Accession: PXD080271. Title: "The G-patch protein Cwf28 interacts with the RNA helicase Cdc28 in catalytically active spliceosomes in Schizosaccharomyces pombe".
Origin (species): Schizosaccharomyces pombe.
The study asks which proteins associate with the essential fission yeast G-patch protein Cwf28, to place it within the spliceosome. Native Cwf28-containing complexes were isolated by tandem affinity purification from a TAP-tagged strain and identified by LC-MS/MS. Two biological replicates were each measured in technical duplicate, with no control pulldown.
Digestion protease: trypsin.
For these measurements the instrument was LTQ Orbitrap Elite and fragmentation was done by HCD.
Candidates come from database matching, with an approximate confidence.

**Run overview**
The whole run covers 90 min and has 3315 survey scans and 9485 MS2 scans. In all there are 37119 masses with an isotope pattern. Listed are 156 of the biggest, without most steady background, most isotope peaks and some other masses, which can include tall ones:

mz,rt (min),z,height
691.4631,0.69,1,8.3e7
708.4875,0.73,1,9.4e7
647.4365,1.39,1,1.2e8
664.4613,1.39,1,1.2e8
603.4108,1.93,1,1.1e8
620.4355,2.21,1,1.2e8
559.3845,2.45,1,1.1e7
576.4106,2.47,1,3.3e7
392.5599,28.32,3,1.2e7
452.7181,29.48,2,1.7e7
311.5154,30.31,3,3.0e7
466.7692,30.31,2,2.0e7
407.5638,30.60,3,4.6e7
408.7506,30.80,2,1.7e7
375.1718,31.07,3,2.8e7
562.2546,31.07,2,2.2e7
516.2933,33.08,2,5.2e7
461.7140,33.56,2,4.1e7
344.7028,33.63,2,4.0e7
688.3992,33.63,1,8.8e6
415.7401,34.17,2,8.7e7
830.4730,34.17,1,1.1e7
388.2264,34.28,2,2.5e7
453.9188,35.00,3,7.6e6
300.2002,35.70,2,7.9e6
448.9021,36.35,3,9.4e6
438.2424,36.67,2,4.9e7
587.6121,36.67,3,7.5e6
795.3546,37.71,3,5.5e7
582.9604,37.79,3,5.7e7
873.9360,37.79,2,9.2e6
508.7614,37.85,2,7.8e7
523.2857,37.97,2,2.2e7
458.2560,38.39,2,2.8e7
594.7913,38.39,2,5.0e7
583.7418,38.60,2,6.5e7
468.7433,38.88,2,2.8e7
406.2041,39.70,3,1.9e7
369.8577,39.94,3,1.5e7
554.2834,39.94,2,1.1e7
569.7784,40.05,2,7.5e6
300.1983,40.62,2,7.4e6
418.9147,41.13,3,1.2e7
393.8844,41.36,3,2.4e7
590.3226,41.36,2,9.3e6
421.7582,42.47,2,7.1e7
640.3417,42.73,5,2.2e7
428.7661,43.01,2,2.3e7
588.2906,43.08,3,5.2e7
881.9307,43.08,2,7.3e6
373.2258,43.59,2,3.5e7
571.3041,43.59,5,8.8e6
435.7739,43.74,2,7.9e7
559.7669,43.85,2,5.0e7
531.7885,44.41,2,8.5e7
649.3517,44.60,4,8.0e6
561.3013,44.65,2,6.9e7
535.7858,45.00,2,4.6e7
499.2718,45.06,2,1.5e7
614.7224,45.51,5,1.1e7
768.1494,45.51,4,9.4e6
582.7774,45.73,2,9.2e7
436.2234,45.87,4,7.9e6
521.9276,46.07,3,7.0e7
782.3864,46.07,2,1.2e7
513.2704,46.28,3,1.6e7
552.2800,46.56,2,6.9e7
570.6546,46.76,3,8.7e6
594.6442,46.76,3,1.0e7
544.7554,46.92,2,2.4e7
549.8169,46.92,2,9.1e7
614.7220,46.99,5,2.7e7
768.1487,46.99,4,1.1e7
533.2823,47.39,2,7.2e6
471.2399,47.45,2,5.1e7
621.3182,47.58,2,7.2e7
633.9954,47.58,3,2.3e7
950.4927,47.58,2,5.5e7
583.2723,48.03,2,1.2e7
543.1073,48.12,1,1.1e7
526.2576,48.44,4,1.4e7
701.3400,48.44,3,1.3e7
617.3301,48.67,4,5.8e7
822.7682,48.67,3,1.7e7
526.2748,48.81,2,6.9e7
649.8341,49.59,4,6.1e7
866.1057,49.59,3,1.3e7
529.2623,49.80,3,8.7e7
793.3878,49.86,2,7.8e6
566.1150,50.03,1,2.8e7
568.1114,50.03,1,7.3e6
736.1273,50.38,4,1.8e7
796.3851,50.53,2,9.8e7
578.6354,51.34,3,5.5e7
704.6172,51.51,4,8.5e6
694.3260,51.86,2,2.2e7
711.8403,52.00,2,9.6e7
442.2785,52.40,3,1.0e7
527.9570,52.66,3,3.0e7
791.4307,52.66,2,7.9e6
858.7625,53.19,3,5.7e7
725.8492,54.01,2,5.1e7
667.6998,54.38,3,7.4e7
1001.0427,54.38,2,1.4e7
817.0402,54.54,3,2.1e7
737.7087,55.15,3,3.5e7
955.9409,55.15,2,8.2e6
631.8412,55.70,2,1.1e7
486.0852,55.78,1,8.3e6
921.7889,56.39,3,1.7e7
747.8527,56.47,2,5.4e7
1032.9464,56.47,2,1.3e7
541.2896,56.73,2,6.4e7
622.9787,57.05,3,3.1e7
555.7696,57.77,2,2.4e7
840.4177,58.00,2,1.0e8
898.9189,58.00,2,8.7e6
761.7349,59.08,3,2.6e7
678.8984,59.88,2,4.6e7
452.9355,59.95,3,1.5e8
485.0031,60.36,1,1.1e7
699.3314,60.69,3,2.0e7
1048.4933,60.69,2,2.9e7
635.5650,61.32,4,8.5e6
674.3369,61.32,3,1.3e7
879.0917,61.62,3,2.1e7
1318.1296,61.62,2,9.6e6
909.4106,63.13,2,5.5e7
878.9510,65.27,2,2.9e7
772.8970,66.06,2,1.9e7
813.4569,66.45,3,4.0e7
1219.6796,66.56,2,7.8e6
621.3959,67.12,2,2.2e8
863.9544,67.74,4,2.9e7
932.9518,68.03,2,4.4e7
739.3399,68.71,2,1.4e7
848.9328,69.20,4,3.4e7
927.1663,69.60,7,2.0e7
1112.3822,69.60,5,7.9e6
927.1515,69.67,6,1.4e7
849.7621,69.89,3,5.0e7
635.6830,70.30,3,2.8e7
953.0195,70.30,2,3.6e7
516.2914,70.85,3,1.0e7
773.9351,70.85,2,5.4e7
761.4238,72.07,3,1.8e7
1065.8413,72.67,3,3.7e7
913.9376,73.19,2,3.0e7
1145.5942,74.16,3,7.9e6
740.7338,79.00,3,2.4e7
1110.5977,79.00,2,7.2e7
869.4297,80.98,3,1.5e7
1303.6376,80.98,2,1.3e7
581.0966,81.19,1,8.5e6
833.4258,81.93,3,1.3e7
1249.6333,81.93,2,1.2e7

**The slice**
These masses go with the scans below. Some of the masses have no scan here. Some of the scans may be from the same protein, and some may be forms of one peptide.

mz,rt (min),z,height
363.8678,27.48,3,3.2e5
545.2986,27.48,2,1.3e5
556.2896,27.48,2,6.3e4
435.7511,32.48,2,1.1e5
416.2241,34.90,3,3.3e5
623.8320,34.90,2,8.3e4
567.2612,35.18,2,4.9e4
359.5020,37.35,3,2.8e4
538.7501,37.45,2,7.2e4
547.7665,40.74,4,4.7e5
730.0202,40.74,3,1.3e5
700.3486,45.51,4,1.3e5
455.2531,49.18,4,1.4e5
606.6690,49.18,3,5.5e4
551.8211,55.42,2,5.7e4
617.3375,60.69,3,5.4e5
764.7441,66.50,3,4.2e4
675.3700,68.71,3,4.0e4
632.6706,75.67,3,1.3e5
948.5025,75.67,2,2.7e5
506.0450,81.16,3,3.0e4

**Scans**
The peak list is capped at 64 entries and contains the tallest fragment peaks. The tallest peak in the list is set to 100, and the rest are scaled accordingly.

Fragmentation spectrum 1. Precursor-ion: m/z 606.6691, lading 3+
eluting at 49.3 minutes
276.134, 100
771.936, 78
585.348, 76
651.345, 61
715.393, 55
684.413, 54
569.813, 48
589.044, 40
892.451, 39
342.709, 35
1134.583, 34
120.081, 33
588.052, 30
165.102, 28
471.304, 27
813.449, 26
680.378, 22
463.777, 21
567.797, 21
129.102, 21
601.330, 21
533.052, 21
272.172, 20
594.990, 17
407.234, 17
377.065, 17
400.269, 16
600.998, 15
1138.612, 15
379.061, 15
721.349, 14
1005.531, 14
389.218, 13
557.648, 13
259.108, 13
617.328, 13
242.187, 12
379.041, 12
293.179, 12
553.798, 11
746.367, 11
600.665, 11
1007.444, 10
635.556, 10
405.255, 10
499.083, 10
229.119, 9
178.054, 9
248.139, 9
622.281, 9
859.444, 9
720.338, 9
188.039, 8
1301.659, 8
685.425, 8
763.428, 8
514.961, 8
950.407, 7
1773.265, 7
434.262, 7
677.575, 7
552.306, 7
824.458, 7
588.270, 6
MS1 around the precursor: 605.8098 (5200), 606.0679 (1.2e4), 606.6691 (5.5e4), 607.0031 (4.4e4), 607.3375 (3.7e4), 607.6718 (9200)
Peak labels: y(2) at 272.172, y(3) at 400.269, y(4) at 471.304, y(5) at 585.348, y(5)^2 at 293.179, y(6) at 684.413, y(6)^2 at 342.709, y(7) at 813.449, y(7)^2 at 407.234, y(8)^2 at 463.777, y(10) at 1138.612, y(10)^2 at 569.813, y(11)^2 at 651.345, y(12)^2 at 715.393, y(13)^2 at 771.936, y(13)^3 at 514.961, y(14)^3 at 557.648, b(2) at 276.134, b(3) at 389.218, b(5) at 680.378, b(7) at 892.451, b(8) at 1005.531, b(9) at 1134.583, b(9)^2 at 567.797, b(10)^2 at 617.328, y(13)-17^2 at 763.428, b(2)-17 at 259.108, a(2) at 248.139, precursor-18^3 at 600.665, precursor-17^3 at 600.998, internal-DI at 229.119, internal-IK at 242.187, imm F at 120.081, precursor-17^3 13C at 601.330
Ranking:
- FQIKYPDIEVNAKPR - 0.99
Protein: Pre-mRNA-splicing factor sap62 (sap62, Q9P7L8)

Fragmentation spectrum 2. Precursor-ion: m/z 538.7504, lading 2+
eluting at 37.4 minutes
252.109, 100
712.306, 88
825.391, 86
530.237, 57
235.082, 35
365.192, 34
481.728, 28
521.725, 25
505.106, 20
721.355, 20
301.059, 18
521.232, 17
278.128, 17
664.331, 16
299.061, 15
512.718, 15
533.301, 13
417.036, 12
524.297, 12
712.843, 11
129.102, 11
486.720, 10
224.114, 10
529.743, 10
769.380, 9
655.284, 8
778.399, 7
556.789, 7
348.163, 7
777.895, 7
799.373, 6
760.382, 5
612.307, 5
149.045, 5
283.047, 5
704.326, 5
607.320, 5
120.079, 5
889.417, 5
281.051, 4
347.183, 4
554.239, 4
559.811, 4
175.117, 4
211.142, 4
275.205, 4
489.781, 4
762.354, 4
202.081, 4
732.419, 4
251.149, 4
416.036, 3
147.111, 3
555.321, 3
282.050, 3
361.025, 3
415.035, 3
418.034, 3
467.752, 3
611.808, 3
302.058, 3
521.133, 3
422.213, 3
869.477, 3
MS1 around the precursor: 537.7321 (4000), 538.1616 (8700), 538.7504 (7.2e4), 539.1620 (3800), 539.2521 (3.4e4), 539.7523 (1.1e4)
Peak labels: y(1) at 175.117, y(2) at 278.128, y(4) at 554.239, y(5) at 655.284, y(6) at 712.306, y(7) at 825.391, y(8)^2 at 481.728, b(2) at 252.109, b(3) at 365.192, b(4) at 422.213, b(7) at 799.373, b(2)-17 at 235.082, b(3)-18 at 347.183, b(3)-17 at 348.163, a(2) at 224.114, precursor-18^2 at 529.743, precursor-17^2 at 530.237, internal-HL at 251.149, imm F at 120.079
Ranking:
- NHLGTFECR - 0.99
Protein: Pre-mRNA-splicing factor sap62 (sap62, Q9P7L8)

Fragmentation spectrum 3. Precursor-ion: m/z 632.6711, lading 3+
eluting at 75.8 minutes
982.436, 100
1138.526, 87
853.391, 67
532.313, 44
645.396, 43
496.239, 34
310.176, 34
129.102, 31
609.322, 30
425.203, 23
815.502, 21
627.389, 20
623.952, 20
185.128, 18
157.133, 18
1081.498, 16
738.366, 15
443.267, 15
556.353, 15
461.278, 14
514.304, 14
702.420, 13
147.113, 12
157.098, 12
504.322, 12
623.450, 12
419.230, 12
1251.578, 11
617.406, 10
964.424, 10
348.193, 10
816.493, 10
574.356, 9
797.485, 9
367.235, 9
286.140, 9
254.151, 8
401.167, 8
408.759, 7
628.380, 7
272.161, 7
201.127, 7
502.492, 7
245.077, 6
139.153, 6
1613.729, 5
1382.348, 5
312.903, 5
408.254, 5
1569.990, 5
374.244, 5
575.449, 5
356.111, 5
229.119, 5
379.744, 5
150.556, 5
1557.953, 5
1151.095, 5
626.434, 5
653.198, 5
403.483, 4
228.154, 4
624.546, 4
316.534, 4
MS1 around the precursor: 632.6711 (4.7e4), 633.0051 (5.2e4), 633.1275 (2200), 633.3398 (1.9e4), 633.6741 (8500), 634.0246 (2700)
Peak labels: y(1) at 147.113, y(2) at 310.176, y(3) at 425.203, y(4) at 496.239, y(5) at 609.322, y(6) at 738.366, y(7) at 853.391, y(8) at 982.436, y(9) at 1081.498, y(10) at 1138.526, b(2) at 185.128, b(3) at 272.161, b(5) at 532.313, b(6) at 645.396, b(8) at 815.502, y(1)-18 at 129.102, y(8)-18 at 964.424, b(3)-18 at 254.151, b(4)-18 at 367.235, b(5)-18 at 514.304, b(6)-18 at 627.389, b(8)-18 at 797.485, a(2) at 157.133, a(5) at 504.322, a(6) at 617.406, internal-GV at 157.098, internal-VE at 229.119, internal-ED at 245.077, internal-GVE at 286.140, internal-SLF at 348.193, internal-LFL at 374.244, internal-GVED at 401.167, internal-ASLF at 419.230, internal-SLFL at 461.278
Ranking:
- IASLFLIGVEDELADYK - 0.99
Protein: Pre-mRNA-splicing factor cwf5 (cwf5, O59800)

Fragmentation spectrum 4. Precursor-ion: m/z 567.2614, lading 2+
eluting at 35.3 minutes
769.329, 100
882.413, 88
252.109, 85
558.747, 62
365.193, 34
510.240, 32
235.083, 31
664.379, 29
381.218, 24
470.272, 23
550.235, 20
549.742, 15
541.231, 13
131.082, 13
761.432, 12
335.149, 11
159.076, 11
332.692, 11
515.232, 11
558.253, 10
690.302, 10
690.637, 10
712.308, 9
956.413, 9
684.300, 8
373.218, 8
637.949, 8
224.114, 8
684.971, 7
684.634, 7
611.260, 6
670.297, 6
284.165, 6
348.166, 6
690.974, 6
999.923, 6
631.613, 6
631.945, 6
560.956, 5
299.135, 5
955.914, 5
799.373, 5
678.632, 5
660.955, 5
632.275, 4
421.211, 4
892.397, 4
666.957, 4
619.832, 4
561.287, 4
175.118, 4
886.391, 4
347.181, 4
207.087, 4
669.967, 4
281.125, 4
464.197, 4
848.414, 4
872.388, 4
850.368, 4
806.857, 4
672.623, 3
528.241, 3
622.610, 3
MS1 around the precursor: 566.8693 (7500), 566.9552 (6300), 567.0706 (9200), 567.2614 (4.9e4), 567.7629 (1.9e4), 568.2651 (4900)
Relative to scan 2, this peptide measures about 57.02 Da heavier. The peaks in common include scan 2's b(2), b(3), b(7) and y(1). Moved by the same mass: scan 2's y(2) to 335.149, y(4) to 611.260, y(5) to 712.308, y(6) to 769.329, y(7) to 882.413.
Peak labels: y(1) at 175.118, y(2) at 335.149, y(3) at 464.197, y(4) at 611.260, y(5) at 712.308, y(6) at 769.329, y(7) at 882.413, y(8)^2 at 510.240, b(2) at 252.109, b(3) at 365.193, b(7) at 799.373, b(2)-17 at 235.083, b(3)-18 at 347.181, b(3)-17 at 348.166, a(2) at 224.114, precursor-18^2 at 558.253, precursor-17^2 at 558.747
Ranking:
- NHLGTFEC(cam)R - 0.99
Protein: Pre-mRNA-splicing factor sap62 (sap62, Q9P7L8)
Probably co-isolated: ASSSFHESSLTSSTHSHPSNPPPPPTR/5 at m/z 566.67, with b(2) at 159.076, y(3) at 373.218, y(4) at 470.272, y(6) at 664.379, y(7) at 761.432

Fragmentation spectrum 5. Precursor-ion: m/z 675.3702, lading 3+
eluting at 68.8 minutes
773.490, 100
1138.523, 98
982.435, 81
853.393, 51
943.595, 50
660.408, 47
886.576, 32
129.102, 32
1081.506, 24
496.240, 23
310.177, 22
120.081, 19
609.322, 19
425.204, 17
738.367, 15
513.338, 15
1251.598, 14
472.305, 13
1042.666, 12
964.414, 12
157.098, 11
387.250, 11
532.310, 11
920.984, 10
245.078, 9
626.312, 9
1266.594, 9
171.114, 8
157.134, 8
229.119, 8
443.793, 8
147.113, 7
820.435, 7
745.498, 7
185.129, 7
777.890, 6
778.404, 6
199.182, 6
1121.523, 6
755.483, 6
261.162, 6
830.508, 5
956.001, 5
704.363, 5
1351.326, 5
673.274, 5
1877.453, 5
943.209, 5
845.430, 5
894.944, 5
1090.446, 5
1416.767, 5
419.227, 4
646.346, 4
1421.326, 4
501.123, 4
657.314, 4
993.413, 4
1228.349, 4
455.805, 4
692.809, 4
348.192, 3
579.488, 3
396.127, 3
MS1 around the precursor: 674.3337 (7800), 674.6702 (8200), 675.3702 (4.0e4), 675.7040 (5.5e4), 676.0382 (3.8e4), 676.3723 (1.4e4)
Against scan 3, the neutral mass is about 128.10 Da heavier. The peaks in common include scan 3's y(3), y(4), y(5), y(6), y(7), y(8), y(9) and y(10). Moved by the same mass: scan 3's b(5) to 660.408 (b(6) here), b(6) to 773.490 (b(7) here), b(8) to 943.595 (b(9) here).
Peak labels: y(1) at 147.113, y(2) at 310.177, y(3) at 425.204, y(4) at 496.240, y(5) at 609.322, y(6) at 738.367, y(7) at 853.393, y(8) at 982.435, y(9) at 1081.506, y(10) at 1138.523, y(11) at 1251.598, y(11)^2 at 626.312, b(5) at 513.338, b(6) at 660.408, b(7) at 773.490, b(7)^2 at 387.250, b(8) at 886.576, b(8)^2 at 443.793, b(9) at 943.595, b(9)^2 at 472.305, b(10) at 1042.666, y(1)-18 at 129.102, y(8)-18 at 964.414, b(7)-18 at 755.483, a(7) at 745.498, internal-GV at 157.098, internal-IA-28 at 157.134, internal-IG at 171.114, internal-IA at 185.129, internal-VE at 229.119, internal-ED at 245.078, internal-LF at 261.162, internal-SLF at 348.192, internal-ASLF at 419.227, imm F at 120.081
Ranking:
- KIASLFLIGVEDELADYK - 0.99
Protein: Pre-mRNA-splicing factor cwf5 (cwf5, O59800)

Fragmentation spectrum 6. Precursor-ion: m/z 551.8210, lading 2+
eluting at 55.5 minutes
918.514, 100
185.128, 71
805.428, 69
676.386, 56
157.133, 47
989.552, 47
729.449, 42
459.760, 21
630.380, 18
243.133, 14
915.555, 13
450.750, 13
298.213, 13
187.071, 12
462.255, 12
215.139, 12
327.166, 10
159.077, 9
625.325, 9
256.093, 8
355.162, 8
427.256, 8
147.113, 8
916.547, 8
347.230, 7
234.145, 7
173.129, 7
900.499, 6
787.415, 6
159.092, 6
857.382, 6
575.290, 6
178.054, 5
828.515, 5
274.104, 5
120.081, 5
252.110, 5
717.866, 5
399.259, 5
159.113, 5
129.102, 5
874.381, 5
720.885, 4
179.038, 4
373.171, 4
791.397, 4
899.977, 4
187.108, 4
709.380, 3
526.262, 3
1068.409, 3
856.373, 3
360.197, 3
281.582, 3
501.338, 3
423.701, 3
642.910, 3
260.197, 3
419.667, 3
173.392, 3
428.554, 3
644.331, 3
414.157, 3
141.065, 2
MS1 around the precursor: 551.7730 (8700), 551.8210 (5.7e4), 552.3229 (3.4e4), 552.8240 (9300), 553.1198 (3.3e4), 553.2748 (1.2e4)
Peak labels: y(1) at 147.113, y(2) at 234.145, y(3) at 347.230, y(4) at 462.255, y(6) at 676.386, y(7) at 805.428, y(8) at 918.514, y(8)^2 at 459.760, y(9) at 989.552, b(2) at 185.128, b(3) at 298.213, b(4) at 427.256, y(1)-18 at 129.102, y(7)-18 at 787.415, y(8)-18 at 900.499, y(8)-18^2 at 450.750, a(2) at 157.133, a(4) at 399.259, internal-TI at 215.139, internal-LE at 243.133
Ranking:
- LALETIDLSK - 0.99
Protein: Pre-mRNA-splicing factor sap62 (sap62, Q9P7L8)

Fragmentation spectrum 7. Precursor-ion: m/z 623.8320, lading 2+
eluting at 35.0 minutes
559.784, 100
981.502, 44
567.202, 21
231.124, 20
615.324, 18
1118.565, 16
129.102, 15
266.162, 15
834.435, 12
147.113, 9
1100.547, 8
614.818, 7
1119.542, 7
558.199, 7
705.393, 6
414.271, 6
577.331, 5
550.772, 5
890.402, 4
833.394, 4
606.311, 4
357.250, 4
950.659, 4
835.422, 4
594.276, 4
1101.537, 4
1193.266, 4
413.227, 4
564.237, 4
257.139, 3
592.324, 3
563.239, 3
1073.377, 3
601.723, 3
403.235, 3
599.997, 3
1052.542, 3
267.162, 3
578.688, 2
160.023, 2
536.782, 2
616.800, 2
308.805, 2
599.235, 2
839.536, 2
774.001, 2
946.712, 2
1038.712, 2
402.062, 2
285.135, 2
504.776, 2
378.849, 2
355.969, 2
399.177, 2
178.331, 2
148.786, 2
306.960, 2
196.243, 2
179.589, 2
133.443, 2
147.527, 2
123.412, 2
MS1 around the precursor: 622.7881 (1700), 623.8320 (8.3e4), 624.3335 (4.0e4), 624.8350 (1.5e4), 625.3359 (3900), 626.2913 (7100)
Peak labels: y(1) at 147.113, y(3) at 357.250, y(4) at 414.271, y(5) at 577.331, y(6) at 705.393, y(7) at 834.435, y(8) at 981.502, y(9) at 1118.565, y(9)^2 at 559.784, b(2) at 266.162, b(3) at 413.227, b(6) at 833.394, b(7) at 890.402, b(9) at 1100.547, b(9)^2 at 550.772, y(1)-18 at 129.102, y(9)-17 at 1101.537, precursor-18^2 at 614.818, precursor-17^2 at 615.324, internal-HF-28 at 257.139, internal-HF at 285.135
Ranking:
- KHFEQYGPLK - 0.99
Protein: Pre-mRNA-splicing factor cwf5 (cwf5, O59800)

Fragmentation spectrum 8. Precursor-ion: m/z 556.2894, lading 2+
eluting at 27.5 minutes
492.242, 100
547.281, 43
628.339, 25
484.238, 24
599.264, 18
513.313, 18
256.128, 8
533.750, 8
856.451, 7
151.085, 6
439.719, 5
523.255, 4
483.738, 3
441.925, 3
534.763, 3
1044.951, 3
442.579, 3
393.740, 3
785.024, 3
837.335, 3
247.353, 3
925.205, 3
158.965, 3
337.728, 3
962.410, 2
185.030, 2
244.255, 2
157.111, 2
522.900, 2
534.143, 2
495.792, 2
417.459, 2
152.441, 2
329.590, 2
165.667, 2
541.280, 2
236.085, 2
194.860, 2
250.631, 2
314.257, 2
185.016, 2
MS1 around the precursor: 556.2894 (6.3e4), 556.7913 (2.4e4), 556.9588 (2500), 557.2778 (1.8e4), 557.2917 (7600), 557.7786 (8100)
Peak labels: y(4) at 484.238, y(5) at 599.264, b(4) at 513.313, b(5) at 628.339, b(7)^2 at 439.719, precursor-18^2 at 547.281
Ranking:
- RKLDDVESK and a sodium ion in place of a proton (+21.982 Da), position not fixed by the fragments - 0.25
- another sequence or form - 0.75
Protein: Pre-mRNA-splicing factor cwf5 (cwf5, O59800), if the peptide is right

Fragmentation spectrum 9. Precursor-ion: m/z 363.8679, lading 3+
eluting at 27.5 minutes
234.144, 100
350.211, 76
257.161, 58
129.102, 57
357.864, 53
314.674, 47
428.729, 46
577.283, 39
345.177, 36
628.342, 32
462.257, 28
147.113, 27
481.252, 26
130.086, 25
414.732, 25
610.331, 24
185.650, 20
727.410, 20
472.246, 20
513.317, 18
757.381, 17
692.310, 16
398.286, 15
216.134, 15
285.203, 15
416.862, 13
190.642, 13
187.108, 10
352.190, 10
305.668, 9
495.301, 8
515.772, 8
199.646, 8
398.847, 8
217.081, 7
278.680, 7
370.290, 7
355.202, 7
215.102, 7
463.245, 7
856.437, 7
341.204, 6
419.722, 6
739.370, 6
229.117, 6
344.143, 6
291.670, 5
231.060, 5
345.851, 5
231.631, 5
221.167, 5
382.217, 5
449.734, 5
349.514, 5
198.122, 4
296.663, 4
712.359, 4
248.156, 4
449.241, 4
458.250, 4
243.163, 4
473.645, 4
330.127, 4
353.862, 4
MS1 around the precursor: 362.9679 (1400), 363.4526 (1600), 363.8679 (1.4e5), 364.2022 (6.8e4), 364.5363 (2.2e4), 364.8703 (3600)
Peak labels: y(1) at 147.113, y(2) at 234.144, y(4) at 462.257, y(4)^2 at 231.631, y(5) at 577.283, y(6) at 692.310, b(2) at 285.203, b(3) at 398.286, b(3)^2 at 199.646, b(4) at 513.317, b(4)^2 at 257.161, b(5) at 628.342, b(5)^2 at 314.674, b(6) at 727.410, b(7)^2 at 428.729, b(8)^2 at 472.246, y(1)-18 at 129.102, y(1)-17 at 130.086, y(2)-18 at 216.134, y(3)-18 at 345.177, b(3)-18^2 at 190.642, b(4)-18 at 495.301, b(4)-18^2 at 248.156, b(5)-18 at 610.331, b(5)-18^2 at 305.668, b(6)-18^2 at 355.202, b(7)-18^2 at 419.722, b(8)-18^2 at 463.245, a(3) at 370.290, precursor-18^3 at 357.864, internal-DV-28 at 187.108, internal-DV at 215.102, internal-ES at 217.081, internal-LD at 229.117, internal-DD at 231.060, internal-DDV at 330.127, internal-LDD at 344.143
Ranking:
- RKLDDVESK - 0.99
Protein: Pre-mRNA-splicing factor cwf5 (cwf5, O59800)

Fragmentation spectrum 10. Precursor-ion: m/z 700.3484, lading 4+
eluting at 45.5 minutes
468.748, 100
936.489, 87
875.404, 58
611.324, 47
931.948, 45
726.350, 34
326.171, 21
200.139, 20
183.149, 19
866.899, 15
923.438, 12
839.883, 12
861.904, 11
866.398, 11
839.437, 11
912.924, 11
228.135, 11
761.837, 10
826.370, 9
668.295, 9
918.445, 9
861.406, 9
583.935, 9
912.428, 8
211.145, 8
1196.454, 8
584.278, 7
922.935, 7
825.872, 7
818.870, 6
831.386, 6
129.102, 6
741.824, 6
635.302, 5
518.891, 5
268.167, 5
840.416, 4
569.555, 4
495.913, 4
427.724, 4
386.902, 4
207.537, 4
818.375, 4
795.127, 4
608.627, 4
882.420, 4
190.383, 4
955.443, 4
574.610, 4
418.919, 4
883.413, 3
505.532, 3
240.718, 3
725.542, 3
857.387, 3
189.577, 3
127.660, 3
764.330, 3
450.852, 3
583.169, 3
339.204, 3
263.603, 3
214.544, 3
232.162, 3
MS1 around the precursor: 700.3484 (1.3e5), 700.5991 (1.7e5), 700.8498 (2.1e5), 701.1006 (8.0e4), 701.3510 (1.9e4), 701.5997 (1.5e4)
Peak labels: y(5) at 611.324, y(6) at 726.350, y(7) at 839.437, y(8) at 936.489, y(8)^2 at 468.748, b(2) at 228.135, b(15)^2 at 839.883, b(16)^2 at 875.404, b(16)^3 at 583.935, b(17)^2 at 931.948, b(16)-18^2 at 866.398, b(16)-17^2 at 866.899, b(17)-18^2 at 922.935, b(17)-17^2 at 923.438, a(2) at 200.139, internal-IP-28 at 183.149, internal-IP at 211.145, internal-PAV at 268.167, internal-PID at 326.171, internal-PAVA at 339.204
Ranking:
- NIENEDHENTKSPAVAIPIDPNQPR - 0.90
Protein: Pre-mRNA-splicing factor cwf5 (cwf5, O59800)

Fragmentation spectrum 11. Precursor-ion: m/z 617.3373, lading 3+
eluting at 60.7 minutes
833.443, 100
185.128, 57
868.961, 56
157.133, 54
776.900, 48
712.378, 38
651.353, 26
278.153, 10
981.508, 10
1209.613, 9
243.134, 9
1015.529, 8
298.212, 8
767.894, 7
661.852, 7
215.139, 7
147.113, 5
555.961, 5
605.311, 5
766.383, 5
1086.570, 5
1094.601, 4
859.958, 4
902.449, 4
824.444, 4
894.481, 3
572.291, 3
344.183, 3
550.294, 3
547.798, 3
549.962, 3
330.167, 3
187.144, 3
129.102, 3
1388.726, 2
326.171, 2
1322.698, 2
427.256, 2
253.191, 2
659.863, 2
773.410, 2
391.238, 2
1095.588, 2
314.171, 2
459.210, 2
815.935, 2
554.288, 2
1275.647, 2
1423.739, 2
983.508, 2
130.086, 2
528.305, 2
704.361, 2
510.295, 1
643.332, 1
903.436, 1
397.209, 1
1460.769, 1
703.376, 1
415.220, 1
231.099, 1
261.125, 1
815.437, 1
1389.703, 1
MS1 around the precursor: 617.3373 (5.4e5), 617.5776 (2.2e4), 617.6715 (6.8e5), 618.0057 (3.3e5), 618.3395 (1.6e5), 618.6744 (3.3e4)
Compared with scan 6, this peptide measures about 747.36 Da heavier. Recurring here: scan 6's b(2), b(3), b(4) and y(1). Shifted by that mass, divided by the ion's charge: scan 6's y(2) to 981.508 (y(8) here), y(3) to 1094.601 (y(9) here), y(4) to 1209.613 (y(10) here), y(6) to 1423.739 (y(12) here), y(8)^2 to 833.443 (y(14)^2 here).
Peak labels: y(1) at 147.113, y(2) at 278.153, y(3) at 391.238, y(5) at 651.353, y(6) at 766.383, y(7) at 894.481, y(8) at 981.508, y(9) at 1094.601, y(9)^2 at 547.798, y(10) at 1209.613, y(10)^2 at 605.311, y(11) at 1322.698, y(11)^2 at 661.852, y(12) at 1423.739, y(12)^2 at 712.378, y(13)^2 at 776.900, y(14)^2 at 833.443, y(14)^3 at 555.961, y(15)^2 at 868.961, b(2) at 185.128, b(3) at 298.212, b(4) at 427.256, b(5) at 528.305, y(1)-18 at 129.102, y(1)-17 at 130.086, y(2)-17 at 261.125, y(12)-18^2 at 703.376, y(13)-18^2 at 767.894, y(14)-18^2 at 824.444, y(15)-18^2 at 859.958, b(5)-18 at 510.295, a(2) at 157.133, internal-TI-28 at 187.144, internal-TI at 215.139, internal-ET at 231.099, internal-LE at 243.134, internal-ALE at 314.171, internal-LET-18 at 326.171, internal-TID at 330.167, internal-LET at 344.183, internal-ALET at 415.220, internal-ETID at 459.210
Ranking:
- LALETIDLSKDPYLMK - 0.99
Protein: Pre-mRNA-splicing factor sap62 (sap62, Q9P7L8)

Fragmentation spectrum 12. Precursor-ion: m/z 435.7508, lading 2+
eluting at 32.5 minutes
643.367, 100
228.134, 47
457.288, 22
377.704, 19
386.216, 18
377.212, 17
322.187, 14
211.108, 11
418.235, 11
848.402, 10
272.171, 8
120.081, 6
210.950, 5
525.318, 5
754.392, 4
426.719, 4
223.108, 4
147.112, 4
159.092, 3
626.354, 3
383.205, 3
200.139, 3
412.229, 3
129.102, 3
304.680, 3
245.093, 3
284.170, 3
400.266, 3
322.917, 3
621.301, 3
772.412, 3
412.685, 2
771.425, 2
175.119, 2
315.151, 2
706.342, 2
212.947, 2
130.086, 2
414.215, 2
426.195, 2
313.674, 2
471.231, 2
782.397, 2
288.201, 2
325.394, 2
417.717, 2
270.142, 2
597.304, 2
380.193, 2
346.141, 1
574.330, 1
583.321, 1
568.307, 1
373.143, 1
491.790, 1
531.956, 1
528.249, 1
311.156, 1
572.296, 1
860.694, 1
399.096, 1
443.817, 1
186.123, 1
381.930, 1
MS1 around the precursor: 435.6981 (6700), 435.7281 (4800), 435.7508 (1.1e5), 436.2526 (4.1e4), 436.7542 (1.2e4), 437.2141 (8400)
Peak labels: y(1) at 175.119, y(2) at 272.171, y(3) at 400.266, y(4) at 457.288, y(5) at 643.367, y(5)^2 at 322.187, y(6) at 771.425, y(6)^2 at 386.216, b(2) at 228.134, b(3) at 414.215, b(4) at 471.231, y(5)-17^2 at 313.674, y(6)-17 at 754.392, y(6)-17^2 at 377.704, b(2)-17 at 211.108, a(2) at 200.139, internal-GK at 186.123, imm W at 159.092
Ranking:
- VQWGKPR - 0.99
Protein: Pre-mRNA-splicing factor cwf5 (cwf5, O59800)

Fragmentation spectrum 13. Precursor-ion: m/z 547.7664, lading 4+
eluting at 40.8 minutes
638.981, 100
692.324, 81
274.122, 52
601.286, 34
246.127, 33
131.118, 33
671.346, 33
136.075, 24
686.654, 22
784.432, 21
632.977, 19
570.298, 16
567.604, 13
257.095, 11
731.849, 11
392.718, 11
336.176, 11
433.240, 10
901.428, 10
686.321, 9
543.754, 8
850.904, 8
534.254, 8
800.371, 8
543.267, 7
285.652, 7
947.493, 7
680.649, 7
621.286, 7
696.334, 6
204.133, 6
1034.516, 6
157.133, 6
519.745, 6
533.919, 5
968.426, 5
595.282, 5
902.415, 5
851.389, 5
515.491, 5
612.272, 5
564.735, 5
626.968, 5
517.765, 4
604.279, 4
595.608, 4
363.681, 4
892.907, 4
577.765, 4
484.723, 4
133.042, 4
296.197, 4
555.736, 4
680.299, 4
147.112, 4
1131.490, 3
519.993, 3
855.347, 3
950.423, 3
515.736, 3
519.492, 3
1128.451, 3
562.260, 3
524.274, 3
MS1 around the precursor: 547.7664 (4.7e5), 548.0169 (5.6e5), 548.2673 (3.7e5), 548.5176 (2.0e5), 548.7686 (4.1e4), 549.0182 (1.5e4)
Peak labels: y(1) at 147.112, y(2) at 204.133, y(4) at 433.240, y(5) at 570.298, y(5)^2 at 285.652, y(6) at 671.346, y(6)^2 at 336.176, y(7) at 784.432, y(7)^2 at 392.718, y(8) at 947.493, y(9) at 1034.516, y(9)^2 at 517.765, y(12)^2 at 696.334, y(13)^2 at 731.849, y(14)^2 at 800.371, y(14)^3 at 533.919, y(15)^2 at 850.904, y(15)^3 at 567.604, y(16)^2 at 901.428, y(16)^3 at 601.286, y(17)^3 at 638.981, y(18)^3 at 692.324, y(18)^4 at 519.492, b(2) at 274.122, b(6)^2 at 363.681, b(10)^2 at 577.765, b(11)^2 at 621.286, y(16)-17^2 at 892.907, b(11)-18^2 at 612.272, a(2) at 246.127, precursor-18^4 at 543.267, imm C(cam) at 133.042, imm Y at 136.075, y(18)^4 13C at 519.745, y(18)^4 13C2 at 519.993, y(14)^3 13C at 534.254
Ranking:
- LC(cam)LTTHANENSYLTHTQGK - 0.99
Protein: Pre-mRNA-splicing factor sap62 (sap62, Q9P7L8)

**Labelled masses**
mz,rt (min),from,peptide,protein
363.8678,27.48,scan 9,RKLDDVESK,cwf5
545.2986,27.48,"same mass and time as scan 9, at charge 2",RKLDDVESK,cwf5
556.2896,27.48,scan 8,RKLDDVESK with a sodium ion in place of a proton (+21.982 Da) (unlocalised) (only a guess),"cwf5, if the peptide is right"
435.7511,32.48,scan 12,VQWGKPR,cwf5
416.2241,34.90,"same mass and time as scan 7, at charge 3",KHFEQYGPLK,cwf5
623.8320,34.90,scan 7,KHFEQYGPLK,cwf5
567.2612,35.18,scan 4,NHLGTFEC(cam)R,sap62
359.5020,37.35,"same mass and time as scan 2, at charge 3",NHLGTFECR,sap62
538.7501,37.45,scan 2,NHLGTFECR,sap62
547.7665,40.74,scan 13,LC(cam)LTTHANENSYLTHTQGK,sap62
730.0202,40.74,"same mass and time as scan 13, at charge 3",LC(cam)LTTHANENSYLTHTQGK,sap62
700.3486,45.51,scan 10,NIENEDHENTKSPAVAIPIDPNQPR,cwf5
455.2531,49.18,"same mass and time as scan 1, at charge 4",FQIKYPDIEVNAKPR,sap62
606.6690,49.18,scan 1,FQIKYPDIEVNAKPR,sap62
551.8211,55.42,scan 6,LALETIDLSK,sap62
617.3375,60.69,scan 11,LALETIDLSKDPYLMK,sap62
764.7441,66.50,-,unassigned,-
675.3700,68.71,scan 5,KIASLFLIGVEDELADYK,cwf5
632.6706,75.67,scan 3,IASLFLIGVEDELADYK,cwf5
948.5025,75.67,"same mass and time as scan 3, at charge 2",IASLFLIGVEDELADYK,cwf5
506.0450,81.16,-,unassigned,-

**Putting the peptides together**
- Scans 1, 2, 4, 6, 11 and 13: 5 peptides of Pre-mRNA-splicing factor sap62 (sap62, Q9P7L8). These scans cover residues 33-76 and 140-154 of its 217 residues.
- Scans 3, 5, 7, 9, 10 and 12: 6 peptides of Pre-mRNA-splicing factor cwf5 (cwf5, O59800). These scans cover residues 159-167, 210-227, 230-239, 281-287 and 323-347 of its 354 residues. Scan 8 may belong here too.